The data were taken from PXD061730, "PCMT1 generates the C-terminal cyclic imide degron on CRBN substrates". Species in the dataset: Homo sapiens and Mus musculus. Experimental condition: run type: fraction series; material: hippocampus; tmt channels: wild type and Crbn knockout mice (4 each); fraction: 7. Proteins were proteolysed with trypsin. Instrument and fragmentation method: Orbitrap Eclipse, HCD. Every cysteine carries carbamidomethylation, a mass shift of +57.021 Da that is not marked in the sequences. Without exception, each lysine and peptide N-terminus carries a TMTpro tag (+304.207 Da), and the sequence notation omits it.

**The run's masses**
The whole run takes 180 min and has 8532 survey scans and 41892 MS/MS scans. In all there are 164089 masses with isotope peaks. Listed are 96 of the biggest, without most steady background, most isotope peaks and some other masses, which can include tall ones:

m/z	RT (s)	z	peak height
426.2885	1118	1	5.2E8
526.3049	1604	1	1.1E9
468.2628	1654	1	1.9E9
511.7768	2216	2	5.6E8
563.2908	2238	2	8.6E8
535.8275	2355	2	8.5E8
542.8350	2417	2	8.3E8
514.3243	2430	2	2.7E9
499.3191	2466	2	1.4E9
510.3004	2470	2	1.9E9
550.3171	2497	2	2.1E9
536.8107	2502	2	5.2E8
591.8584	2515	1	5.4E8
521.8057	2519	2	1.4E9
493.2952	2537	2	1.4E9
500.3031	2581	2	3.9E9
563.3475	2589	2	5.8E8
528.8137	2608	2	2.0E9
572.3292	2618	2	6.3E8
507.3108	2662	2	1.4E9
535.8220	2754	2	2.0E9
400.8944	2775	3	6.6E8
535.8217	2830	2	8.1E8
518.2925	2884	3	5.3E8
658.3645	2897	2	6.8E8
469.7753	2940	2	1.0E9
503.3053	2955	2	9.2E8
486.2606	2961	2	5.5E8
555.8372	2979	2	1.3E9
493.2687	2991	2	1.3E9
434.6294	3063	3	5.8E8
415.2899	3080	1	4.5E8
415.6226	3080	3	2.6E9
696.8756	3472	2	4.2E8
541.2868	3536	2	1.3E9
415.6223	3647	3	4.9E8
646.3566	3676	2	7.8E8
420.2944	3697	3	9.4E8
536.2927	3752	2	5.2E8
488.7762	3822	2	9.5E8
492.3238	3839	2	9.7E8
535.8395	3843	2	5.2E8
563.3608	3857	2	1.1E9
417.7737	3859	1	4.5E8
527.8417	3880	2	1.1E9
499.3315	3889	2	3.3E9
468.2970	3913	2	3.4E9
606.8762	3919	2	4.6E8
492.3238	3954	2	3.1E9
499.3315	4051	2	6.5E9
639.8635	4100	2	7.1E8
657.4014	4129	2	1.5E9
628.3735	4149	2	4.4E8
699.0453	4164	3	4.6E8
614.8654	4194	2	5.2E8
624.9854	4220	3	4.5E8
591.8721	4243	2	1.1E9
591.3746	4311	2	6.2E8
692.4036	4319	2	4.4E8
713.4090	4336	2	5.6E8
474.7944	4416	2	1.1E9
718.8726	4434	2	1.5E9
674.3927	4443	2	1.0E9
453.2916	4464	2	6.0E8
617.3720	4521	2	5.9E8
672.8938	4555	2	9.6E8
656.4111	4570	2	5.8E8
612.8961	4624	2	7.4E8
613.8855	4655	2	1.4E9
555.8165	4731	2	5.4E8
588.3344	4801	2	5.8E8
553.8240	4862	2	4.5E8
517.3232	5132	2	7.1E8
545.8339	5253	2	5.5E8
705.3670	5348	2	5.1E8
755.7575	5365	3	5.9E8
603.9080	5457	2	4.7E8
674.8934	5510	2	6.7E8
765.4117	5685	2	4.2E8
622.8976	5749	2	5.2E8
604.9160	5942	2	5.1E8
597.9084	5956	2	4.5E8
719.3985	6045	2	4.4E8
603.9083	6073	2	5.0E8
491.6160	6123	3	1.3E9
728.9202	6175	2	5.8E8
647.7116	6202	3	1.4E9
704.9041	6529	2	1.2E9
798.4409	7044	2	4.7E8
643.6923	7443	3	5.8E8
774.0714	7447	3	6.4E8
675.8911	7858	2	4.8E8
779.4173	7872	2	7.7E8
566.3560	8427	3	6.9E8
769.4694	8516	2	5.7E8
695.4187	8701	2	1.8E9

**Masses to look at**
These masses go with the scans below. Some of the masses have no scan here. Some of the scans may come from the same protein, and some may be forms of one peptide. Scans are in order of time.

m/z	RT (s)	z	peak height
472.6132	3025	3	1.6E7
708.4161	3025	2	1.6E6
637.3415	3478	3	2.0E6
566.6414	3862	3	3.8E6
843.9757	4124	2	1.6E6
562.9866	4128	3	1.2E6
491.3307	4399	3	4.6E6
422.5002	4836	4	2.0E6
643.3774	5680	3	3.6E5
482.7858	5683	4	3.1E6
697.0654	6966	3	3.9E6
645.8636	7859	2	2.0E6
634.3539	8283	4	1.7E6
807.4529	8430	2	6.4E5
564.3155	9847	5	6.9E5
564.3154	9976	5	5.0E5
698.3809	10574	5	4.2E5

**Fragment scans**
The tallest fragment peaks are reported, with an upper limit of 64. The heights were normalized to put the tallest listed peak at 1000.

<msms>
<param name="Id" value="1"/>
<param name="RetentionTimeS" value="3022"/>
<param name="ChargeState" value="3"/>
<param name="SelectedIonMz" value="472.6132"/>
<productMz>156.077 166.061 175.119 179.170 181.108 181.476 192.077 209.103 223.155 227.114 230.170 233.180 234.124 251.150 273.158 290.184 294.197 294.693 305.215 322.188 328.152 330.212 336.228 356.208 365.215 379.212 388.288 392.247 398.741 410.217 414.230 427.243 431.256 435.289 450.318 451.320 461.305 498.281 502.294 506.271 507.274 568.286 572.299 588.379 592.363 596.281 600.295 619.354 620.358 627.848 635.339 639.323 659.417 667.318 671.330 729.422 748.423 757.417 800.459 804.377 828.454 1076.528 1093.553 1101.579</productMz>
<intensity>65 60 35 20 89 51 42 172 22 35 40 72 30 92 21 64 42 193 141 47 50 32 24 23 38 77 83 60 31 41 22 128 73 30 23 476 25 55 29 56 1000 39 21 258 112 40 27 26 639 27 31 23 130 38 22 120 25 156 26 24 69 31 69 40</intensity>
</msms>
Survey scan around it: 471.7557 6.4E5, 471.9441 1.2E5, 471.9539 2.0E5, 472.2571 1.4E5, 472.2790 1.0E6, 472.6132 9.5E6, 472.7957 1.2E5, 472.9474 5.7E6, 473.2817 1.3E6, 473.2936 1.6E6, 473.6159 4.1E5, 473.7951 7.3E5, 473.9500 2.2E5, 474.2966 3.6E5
Sequence: SDLHAHK
Match probability: 99%
Labelled peaks: 181.11 (internal HA-CO), 209.10 (internal HA), 223.16 (internal LH-CO), 251.15 (internal LH), 294.69 (y2++), 305.22 (intact tag), 322.19 (internal LHA), 330.21 (y3++), 379.21 (b4++), 392.25 (b1), 398.74 (y4++), 451.32 (y1), 507.27 (b2), 588.38 (y2), 592.36 (a3), 620.36 (b3), 659.42 (y3), 729.42 (a4), 757.42 (b4), 800.46 (a5), 828.45 (b5)

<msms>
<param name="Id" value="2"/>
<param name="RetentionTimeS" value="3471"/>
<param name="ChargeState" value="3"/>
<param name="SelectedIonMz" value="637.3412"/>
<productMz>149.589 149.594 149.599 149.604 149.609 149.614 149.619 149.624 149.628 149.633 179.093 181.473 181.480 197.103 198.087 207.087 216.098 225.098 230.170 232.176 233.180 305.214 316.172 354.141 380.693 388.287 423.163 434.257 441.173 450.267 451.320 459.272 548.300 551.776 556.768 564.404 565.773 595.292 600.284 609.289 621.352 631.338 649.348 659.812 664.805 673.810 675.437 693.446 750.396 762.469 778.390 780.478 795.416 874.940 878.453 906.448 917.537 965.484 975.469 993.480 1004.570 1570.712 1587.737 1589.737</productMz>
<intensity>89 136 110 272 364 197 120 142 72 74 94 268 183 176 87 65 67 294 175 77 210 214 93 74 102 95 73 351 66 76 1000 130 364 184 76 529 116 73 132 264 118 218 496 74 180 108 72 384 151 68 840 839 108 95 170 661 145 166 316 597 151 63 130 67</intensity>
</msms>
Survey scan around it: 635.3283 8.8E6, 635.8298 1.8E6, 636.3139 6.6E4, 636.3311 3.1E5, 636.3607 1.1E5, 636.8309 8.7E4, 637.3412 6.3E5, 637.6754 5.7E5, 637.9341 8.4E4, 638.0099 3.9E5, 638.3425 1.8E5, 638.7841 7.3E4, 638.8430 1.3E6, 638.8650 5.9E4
Sequence: ENTEQSHSEIK
Match probability: 99%
Labelled peaks: 197.10 (internal SH-CO), 198.09 (internal NT-H2O), 207.09 (internal SH-H2O), 216.10 (internal NT), 225.10 (internal SH), 305.21 (intact tag), 354.14 (internal HSE), 434.26 (b1), 441.17 (internal SHSE), 450.27 (y5-H2O++), 451.32 (y1), 459.27 (y5++), 548.30 (b2), 556.77 (b7-H2O++), 564.40 (y2), 565.77 (b7++), 600.28 (b8-H2O++), 609.29 (b8++), 621.35 (a3), 631.34 (y8++), 649.35 (b3), 664.81 (b9-H2O++), 673.81 (b9++), 675.44 (y3-H2O), 693.45 (y3), 750.40 (a4), 762.47 (y4-H2O), 778.39 (b4), 780.48 (y4), 878.45 (a5), 906.45 (b5), 917.54 (y5), 965.48 (a6), 975.47 (b6-H2O), 993.48 (b6), 1004.57 (y6)

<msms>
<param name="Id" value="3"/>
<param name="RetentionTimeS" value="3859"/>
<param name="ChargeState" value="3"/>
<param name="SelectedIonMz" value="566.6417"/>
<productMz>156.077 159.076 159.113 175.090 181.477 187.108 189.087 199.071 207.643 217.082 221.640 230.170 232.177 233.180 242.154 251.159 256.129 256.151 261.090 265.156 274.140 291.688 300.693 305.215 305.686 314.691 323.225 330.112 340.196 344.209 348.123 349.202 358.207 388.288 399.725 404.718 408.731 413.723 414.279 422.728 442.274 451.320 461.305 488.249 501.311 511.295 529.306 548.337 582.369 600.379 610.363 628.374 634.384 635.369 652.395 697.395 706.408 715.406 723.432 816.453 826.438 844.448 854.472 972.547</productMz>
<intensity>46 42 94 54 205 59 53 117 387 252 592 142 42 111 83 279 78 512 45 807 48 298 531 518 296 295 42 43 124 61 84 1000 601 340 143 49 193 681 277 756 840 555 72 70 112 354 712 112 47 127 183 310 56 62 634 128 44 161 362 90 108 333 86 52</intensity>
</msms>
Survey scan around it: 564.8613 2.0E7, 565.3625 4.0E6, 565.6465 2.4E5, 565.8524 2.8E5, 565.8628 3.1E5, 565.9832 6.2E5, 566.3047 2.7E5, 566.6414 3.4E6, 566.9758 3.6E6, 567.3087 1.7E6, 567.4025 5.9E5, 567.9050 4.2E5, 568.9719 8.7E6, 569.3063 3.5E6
Sequence: HSVSEMASNK
Match probability: 99%
Labelled peaks: 159.08 (internal AS), 159.11 (internal SV-CO), 187.11 (internal SV), 189.09 (internal SE-CO), 199.07 (internal SE-H2O), 217.08 (internal SE), 221.64 (b1++), 256.13 (internal SVS-H2O), 256.15 (b2-H2O++), 261.09 (internal EM), 265.16 (b2++), 274.14 (internal SVS), 305.22 (intact tag), 305.69 (b3-H2O++), 314.69 (b3++), 330.11 (internal SEM-H2O), 348.12 (internal SEM), 349.20 (b4-H2O++), 358.21 (b4++), 413.72 (b5-H2O++), 414.28 (a1), 422.73 (b5++), 442.27 (b1), 451.32 (y1), 488.25 (b6++), 501.31 (a2), 511.30 (b2-H2O), 529.31 (b2), 548.34 (y2-NH3), 600.38 (a3), 610.36 (b3-H2O), 628.37 (b3), 634.38 (y3-H2O), 635.37 (y3-NH3), 652.40 (y3), 697.40 (b4-H2O), 706.41 (y4-NH3), 715.41 (b4), 723.43 (y4), 816.45 (a5), 826.44 (b5-H2O), 844.45 (b5), 854.47 (y5)

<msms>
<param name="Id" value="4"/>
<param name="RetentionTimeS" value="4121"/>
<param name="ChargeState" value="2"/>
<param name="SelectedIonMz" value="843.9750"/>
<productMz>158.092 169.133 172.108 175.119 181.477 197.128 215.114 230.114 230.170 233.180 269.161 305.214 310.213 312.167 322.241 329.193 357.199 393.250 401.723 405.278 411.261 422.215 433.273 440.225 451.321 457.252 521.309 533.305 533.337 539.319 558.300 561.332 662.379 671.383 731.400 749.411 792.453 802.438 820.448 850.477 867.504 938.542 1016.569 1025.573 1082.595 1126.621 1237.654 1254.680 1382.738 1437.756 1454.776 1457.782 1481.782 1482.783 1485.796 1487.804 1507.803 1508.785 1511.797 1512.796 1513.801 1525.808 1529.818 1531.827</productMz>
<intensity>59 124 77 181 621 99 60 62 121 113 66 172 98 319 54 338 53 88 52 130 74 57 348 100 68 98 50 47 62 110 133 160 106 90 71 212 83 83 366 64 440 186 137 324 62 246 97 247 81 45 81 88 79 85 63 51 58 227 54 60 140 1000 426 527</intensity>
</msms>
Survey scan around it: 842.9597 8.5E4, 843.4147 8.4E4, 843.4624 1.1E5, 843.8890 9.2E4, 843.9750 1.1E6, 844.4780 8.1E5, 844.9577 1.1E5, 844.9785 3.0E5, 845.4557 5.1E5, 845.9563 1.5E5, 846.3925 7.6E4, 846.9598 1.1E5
Sequence: QQTSAPVLTQPGR
Match probability: 99%
Labelled peaks: 158.09 (y1-NH3), 169.13 (internal PV-CO), 175.12 (y1), 197.13 (internal PV), 215.11 (y2-NH3), 230.11 (internal QT), 305.21 (intact tag), 310.21 (internal PVL), 312.17 (y3-NH3), 329.19 (y3), 405.28 (a1), 411.26 (internal PVLT), 433.27 (b1), 440.23 (y4-NH3), 457.25 (y4), 533.34 (a2), 539.32 (internal PVLTQ), 558.30 (y5), 561.33 (b2), 662.38 (b3), 671.38 (y6), 731.40 (b4-H2O), 749.41 (b4), 792.45 (a5), 802.44 (b5-H2O), 820.45 (b5), 850.48 (y8-NH3), 867.50 (y8), 938.54 (y9), 1016.57 (b7), 1025.57 (y10), 1126.62 (y11), 1237.65 (y12-NH3), 1254.68 (y12)

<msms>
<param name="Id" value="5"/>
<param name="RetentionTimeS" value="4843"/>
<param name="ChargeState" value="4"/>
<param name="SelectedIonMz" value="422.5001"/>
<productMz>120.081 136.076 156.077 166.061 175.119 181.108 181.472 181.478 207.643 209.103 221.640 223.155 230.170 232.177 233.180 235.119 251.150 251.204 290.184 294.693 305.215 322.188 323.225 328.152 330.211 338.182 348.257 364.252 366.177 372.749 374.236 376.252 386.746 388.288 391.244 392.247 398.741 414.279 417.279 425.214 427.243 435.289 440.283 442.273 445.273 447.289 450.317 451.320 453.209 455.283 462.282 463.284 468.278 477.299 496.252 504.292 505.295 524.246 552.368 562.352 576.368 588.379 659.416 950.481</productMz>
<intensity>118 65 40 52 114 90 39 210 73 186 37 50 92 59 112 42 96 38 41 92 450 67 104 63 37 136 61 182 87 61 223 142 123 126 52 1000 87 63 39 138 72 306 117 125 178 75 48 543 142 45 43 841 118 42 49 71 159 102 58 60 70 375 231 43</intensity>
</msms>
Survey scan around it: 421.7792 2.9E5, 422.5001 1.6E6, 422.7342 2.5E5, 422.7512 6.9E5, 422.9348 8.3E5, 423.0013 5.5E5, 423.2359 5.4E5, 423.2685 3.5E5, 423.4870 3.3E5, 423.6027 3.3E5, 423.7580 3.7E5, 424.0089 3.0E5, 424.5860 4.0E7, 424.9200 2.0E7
Relative to scan 1, the neutral mass is about 271.15 Da heavier. Shared peaks include that scan's b1, y1, y2, y2++, y3, y3++ and y4++.
Sequence: SALSDLHAHK
Match probability: 99%
Labelled peaks: 181.11 (internal HA-CO), 209.10 (internal HA), 223.16 (internal LH-CO), 251.15 (internal LH), 294.69 (y2++), 305.22 (intact tag), 322.19 (internal LHA), 330.21 (y3++), 364.25 (a1), 366.18 (internal DLH), 392.25 (b1), 398.74 (y4++), 435.29 (a2), 445.27 (b2-H2O), 451.32 (y1), 453.21 (internal SDLH), 455.28 (y5++), 463.28 (b2), 576.37 (b3), 588.38 (y2), 659.42 (y3)

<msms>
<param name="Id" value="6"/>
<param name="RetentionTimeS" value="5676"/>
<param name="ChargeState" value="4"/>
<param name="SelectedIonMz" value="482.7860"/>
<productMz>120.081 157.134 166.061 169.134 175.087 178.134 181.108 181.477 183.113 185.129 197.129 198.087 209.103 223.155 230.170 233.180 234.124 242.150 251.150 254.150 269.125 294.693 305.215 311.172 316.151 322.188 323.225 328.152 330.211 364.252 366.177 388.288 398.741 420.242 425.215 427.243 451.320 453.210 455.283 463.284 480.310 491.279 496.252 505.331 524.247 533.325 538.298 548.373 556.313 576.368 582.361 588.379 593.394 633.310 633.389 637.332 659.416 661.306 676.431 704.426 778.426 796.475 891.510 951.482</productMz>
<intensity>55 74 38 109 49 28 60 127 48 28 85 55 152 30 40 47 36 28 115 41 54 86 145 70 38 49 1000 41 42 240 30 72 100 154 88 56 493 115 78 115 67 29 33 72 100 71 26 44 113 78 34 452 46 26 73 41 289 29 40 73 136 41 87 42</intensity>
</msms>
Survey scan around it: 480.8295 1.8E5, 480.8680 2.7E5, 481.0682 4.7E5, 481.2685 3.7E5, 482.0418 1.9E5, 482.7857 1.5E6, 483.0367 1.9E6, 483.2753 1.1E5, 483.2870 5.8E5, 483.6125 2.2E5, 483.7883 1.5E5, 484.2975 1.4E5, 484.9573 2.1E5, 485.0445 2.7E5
Relative to scan 5, the neutral mass is about 241.14 Da heavier. The peaks in common include that scan's y1, y2, y2++, y3, y3++, y4++ and y5++. Moved by the same mass: that scan's b1 to 633.39 (b4 here), b2 to 704.43 (b5 here).
Sequence: GALSALSDLHAHK
Match probability: 99%
Labelled peaks: 294.69 (y2++), 305.22 (intact tag), 316.15 (internal LSD), 322.19 (internal LHA), 330.21 (y3++), 366.18 (internal DLH), 398.74 (y4++), 451.32 (y1), 453.21 (internal SDLH), 455.28 (y5++), 556.31 (y7++), 588.38 (y2), 633.39 (b4), 659.42 (y3), 676.43 (a5), 704.43 (b5), 796.48 (y4)

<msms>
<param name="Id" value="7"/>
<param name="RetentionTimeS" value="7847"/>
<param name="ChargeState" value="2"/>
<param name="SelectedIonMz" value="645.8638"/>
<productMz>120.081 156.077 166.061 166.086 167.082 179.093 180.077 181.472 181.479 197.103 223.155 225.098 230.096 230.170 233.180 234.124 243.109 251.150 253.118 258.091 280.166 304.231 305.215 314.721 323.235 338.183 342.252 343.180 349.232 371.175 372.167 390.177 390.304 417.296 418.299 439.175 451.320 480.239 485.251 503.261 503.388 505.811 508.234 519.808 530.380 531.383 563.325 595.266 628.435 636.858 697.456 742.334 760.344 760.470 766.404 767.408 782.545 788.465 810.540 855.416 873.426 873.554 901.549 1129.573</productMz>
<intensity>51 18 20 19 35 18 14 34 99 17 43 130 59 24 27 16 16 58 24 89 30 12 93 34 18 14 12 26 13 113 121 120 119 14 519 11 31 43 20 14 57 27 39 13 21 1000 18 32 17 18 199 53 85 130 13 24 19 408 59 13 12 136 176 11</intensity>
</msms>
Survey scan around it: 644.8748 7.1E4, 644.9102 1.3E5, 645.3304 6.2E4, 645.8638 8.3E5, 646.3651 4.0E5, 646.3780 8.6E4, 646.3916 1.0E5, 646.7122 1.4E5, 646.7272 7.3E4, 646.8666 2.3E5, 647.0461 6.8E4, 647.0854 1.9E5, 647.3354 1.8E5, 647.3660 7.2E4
Sequence: LLPCLHSF
Match probability: 99%
Labelled peaks: 120.08 (immonium F), 166.09 (y1), 197.10 (internal HS-CO), 223.16 (internal LH-CO), 225.10 (internal HS), 230.10 (internal PC-CO), 251.15 (internal LH), 253.12 (y2), 258.09 (internal PC), 305.22 (intact tag), 338.18 (internal LHS), 371.18 (internal LPC), 372.17 (y3-H2O), 390.18 (y3), 390.30 (a1), 418.30 (b1), 485.25 (y4-H2O), 503.26 (y4), 503.39 (a2), 508.23 (internal PCLH), 519.81 (b6++), 531.38 (b2), 563.33 (b7++), 595.27 (internal PCLHS), 628.44 (b3), 636.86 (precursor-H2O++), 742.33 (y6-H2O), 760.34 (y6), 760.47 (a4), 788.47 (b4), 855.42 (y7-H2O), 873.43 (y7), 873.55 (a5), 901.55 (b5)

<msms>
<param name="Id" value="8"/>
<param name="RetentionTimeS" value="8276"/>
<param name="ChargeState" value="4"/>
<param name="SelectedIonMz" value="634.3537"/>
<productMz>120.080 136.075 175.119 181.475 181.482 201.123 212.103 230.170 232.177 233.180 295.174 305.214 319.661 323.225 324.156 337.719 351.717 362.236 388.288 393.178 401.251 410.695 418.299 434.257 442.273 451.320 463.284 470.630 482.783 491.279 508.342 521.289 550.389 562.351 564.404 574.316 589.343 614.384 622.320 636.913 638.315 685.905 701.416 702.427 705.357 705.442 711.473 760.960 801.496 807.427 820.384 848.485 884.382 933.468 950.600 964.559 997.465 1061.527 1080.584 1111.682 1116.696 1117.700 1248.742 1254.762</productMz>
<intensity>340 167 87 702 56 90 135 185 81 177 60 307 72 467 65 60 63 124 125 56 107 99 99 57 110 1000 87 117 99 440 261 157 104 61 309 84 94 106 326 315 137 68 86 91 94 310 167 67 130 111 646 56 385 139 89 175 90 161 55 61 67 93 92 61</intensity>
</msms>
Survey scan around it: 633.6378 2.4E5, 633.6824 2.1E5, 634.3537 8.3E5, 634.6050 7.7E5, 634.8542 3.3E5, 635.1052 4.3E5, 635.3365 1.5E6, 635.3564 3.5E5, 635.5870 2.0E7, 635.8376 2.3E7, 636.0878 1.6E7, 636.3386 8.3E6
Sequence: HFIVYPPESAIQFSYK
Match probability: 99%
Labelled peaks: 120.08 (immonium F), 136.08 (immonium Y), 295.17 (b2++), 305.21 (intact tag), 324.16 (internal PPE), 351.72 (b3++), 401.25 (b4++), 442.27 (b1), 451.32 (y1), 482.78 (b5++), 589.34 (b2), 614.38 (y2), 701.42 (y3), 702.43 (b3), 801.50 (b4), 848.49 (y4), 964.56 (b5)

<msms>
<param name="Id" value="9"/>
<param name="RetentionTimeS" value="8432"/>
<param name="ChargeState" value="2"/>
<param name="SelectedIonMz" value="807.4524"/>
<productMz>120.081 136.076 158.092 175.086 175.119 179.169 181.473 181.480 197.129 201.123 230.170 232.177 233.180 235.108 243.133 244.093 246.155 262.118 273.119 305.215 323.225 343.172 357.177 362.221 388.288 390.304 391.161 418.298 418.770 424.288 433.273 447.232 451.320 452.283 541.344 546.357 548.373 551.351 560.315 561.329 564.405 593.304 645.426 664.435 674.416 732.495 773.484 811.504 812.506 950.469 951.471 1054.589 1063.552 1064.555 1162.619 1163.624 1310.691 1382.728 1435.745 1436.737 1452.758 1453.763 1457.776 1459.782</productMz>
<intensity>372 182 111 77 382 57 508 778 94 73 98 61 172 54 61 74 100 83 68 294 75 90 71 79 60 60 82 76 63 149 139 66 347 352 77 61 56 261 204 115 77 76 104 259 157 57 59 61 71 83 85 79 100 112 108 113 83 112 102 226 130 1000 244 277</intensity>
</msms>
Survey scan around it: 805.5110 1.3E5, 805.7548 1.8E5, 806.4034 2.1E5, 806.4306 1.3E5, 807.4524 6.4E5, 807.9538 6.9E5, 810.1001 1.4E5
Sequence: FVIFNELSNAR
Match probability: 99%
Labelled peaks: 120.08 (immonium F), 158.09 (y1-NH3), 175.12 (y1), 246.16 (y2), 273.12 (internal SNA), 305.22 (intact tag), 343.17 (y3-NH3), 357.18 (internal NEL), 391.16 (internal FNE), 424.29 (a1), 447.23 (y4), 452.28 (b1), 551.35 (b2), 560.32 (y5), 664.44 (b3), 811.50 (b4), 950.47 (y8), 951.47 (y8 13C), 1054.59 (b6), 1063.55 (y9), 1064.56 (y9 13C), 1162.62 (y10), 1163.62 (y10 13C)

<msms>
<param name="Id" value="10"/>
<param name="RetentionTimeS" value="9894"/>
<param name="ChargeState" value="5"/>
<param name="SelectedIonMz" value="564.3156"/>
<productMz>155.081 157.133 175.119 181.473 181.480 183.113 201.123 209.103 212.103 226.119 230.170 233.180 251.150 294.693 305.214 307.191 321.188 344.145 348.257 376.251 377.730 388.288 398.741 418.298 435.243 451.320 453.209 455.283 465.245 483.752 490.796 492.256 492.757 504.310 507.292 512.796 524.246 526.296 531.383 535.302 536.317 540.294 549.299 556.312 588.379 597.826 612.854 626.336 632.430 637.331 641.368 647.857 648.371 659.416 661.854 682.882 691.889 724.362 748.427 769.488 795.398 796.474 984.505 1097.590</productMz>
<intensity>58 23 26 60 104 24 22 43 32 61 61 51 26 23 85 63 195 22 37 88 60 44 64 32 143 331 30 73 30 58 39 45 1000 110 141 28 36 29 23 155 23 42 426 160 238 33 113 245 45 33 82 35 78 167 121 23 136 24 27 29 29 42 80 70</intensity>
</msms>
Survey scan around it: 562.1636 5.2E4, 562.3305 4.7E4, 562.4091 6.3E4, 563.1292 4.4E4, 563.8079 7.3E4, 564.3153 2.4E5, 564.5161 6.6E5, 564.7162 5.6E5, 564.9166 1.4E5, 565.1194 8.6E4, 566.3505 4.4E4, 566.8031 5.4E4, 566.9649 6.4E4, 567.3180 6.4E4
Relative to scan 6, this peptide measures about 889.43 Da heavier. The peaks in common include that scan's y1, y2, y2++, y3, y4, y4++, y5++ and y7++.
Sequence: AAGHLDDLPGALSALSDLHAHK
Match probability: 99%
Labelled peaks: 155.08 (internal PG), 183.11 (internal LS-H2O), 201.12 (internal LS), 209.10 (internal HA), 226.12 (internal PGA), 251.15 (internal HL), 294.69 (y2++), 305.21 (intact tag), 321.19 (b4++), 344.15 (internal LDD), 348.26 (a1), 376.25 (b1), 377.73 (b5++), 398.74 (y4++), 435.24 (b6++), 451.32 (y1), 453.21 (internal SDLH), 455.28 (y5++), 483.75 (b7-H2O++), 492.76 (b7++), 504.31 (b3), 512.80 (y6++), 540.29 (b8-H2O++), 549.30 (b8++), 556.31 (y7++), 588.38 (y2), 597.83 (b9++), 612.85 (y8++), 626.34 (b10++), 641.37 (b4), 648.37 (y9++), 659.42 (y3), 661.85 (b11++), 682.88 (y10-H2O++), 691.89 (y10++), 748.43 (y11++), 796.47 (y4), 984.51 (b7), 1097.59 (b8)

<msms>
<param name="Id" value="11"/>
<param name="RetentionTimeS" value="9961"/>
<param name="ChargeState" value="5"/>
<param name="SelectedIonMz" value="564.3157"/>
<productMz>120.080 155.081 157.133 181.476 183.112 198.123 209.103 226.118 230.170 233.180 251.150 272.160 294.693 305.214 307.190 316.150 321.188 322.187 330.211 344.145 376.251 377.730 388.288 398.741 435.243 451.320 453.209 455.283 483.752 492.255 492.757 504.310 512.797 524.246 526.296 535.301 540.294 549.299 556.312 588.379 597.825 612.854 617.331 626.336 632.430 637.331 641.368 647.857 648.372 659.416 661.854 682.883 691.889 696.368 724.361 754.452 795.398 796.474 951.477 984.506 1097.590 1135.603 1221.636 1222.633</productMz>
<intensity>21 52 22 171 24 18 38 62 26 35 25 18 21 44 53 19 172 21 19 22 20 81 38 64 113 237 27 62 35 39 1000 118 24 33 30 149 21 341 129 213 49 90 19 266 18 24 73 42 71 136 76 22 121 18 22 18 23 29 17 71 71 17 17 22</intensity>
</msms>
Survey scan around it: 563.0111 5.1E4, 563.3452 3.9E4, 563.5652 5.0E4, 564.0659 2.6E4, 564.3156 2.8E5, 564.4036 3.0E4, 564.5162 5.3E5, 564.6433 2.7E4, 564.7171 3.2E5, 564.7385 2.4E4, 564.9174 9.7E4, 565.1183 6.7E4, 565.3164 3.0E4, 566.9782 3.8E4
The same precursor as scan 10. Recurring here: scan 10's y4, y4++, y5++, y6++, y7++, y8++, y9++ and y10++.
Sequence: AAGHLDDLPGALSALSDLHAHK
Match probability: 99%
Labelled peaks: 155.08 (internal PG), 209.10 (internal HA), 226.12 (internal PGA), 251.15 (internal HL), 272.16 (internal ALS), 294.69 (y2++), 305.21 (intact tag), 316.15 (internal LSD), 321.19 (b4++), 322.19 (internal LHA), 330.21 (y3++), 344.15 (internal LDD), 376.25 (b1), 377.73 (b5++), 398.74 (y4++), 435.24 (b6++), 451.32 (y1), 453.21 (internal SDLH), 455.28 (y5++), 483.75 (b7-H2O++), 492.76 (b7++), 504.31 (b3), 512.80 (y6++), 540.29 (b8-H2O++), 549.30 (b8++), 556.31 (y7++), 588.38 (y2), 597.83 (b9++), 612.85 (y8++), 617.33 (b10-H2O++), 626.34 (b10++), 641.37 (b4), 648.37 (y9++), 659.42 (y3), 661.85 (b11++), 682.88 (y10-H2O++), 691.89 (y10++), 754.45 (b5), 796.47 (y4), 984.51 (b7), 1097.59 (b8)

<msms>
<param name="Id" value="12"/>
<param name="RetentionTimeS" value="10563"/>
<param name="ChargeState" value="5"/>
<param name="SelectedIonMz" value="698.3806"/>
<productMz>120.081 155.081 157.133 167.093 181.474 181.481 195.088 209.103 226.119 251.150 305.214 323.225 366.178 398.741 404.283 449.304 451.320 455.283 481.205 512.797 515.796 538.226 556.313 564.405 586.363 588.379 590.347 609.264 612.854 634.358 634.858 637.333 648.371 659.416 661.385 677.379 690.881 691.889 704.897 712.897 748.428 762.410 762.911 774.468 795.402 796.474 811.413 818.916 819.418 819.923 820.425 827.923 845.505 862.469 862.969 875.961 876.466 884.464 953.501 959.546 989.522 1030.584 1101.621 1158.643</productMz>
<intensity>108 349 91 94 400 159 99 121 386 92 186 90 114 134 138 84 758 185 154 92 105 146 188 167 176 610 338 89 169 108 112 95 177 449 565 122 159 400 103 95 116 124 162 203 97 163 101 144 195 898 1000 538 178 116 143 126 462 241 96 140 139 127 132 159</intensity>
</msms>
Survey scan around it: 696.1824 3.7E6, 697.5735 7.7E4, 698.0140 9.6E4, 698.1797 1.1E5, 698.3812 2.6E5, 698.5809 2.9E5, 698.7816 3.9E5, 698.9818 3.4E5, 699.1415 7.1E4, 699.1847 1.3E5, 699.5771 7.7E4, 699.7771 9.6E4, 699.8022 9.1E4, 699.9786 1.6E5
Sequence: unassigned

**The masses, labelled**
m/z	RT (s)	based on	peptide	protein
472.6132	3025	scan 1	SDLHAHK	Hba-a1 (or a close relative)
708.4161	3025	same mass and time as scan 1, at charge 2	SDLHAHK	Hba-a1 (or a close relative)
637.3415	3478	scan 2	ENTEQSHSEIK	Arhgap21
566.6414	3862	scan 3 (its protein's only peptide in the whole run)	HSVSEMASNK	Pde4d (rests on one peptide)
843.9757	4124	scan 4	QQTSAPVLTQPGR	Arhgap21
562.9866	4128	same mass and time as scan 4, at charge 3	QQTSAPVLTQPGR	Arhgap21
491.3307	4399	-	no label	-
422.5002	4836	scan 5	SALSDLHAHK	Hba-a1 (or a close relative)
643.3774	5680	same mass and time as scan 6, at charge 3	GALSALSDLHAHK	Hba-a1
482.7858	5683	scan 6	GALSALSDLHAHK	Hba-a1
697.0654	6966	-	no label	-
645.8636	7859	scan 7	LLPCLHSF	Trim24 (or a close relative)
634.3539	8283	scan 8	HFIVYPPESAIQFSYK	Arhgap21
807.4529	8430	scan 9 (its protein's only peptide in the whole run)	FVIFNELSNAR	Ints1 (rests on one peptide)
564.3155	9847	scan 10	AAGHLDDLPGALSALSDLHAHK	Hba-a1
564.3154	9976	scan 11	AAGHLDDLPGALSALSDLHAHK	Hba-a1
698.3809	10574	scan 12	no label	-

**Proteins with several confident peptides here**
- Scans 1, 5, 6, 10 and 11: 4 peptides of Alpha globin 1 (Hba-a1, Q91VB8). These scans cover residues 70-91 of its 142 residues. 2 of the peptides could also come from a close relative.
- Scans 2, 4 and 8: 3 peptides of Rho GTPase-activating protein 21 (Arhgap21, Q6DFV3). These scans cover residues 72-87, 226-238 and 1439-1449 of its 1945 residues.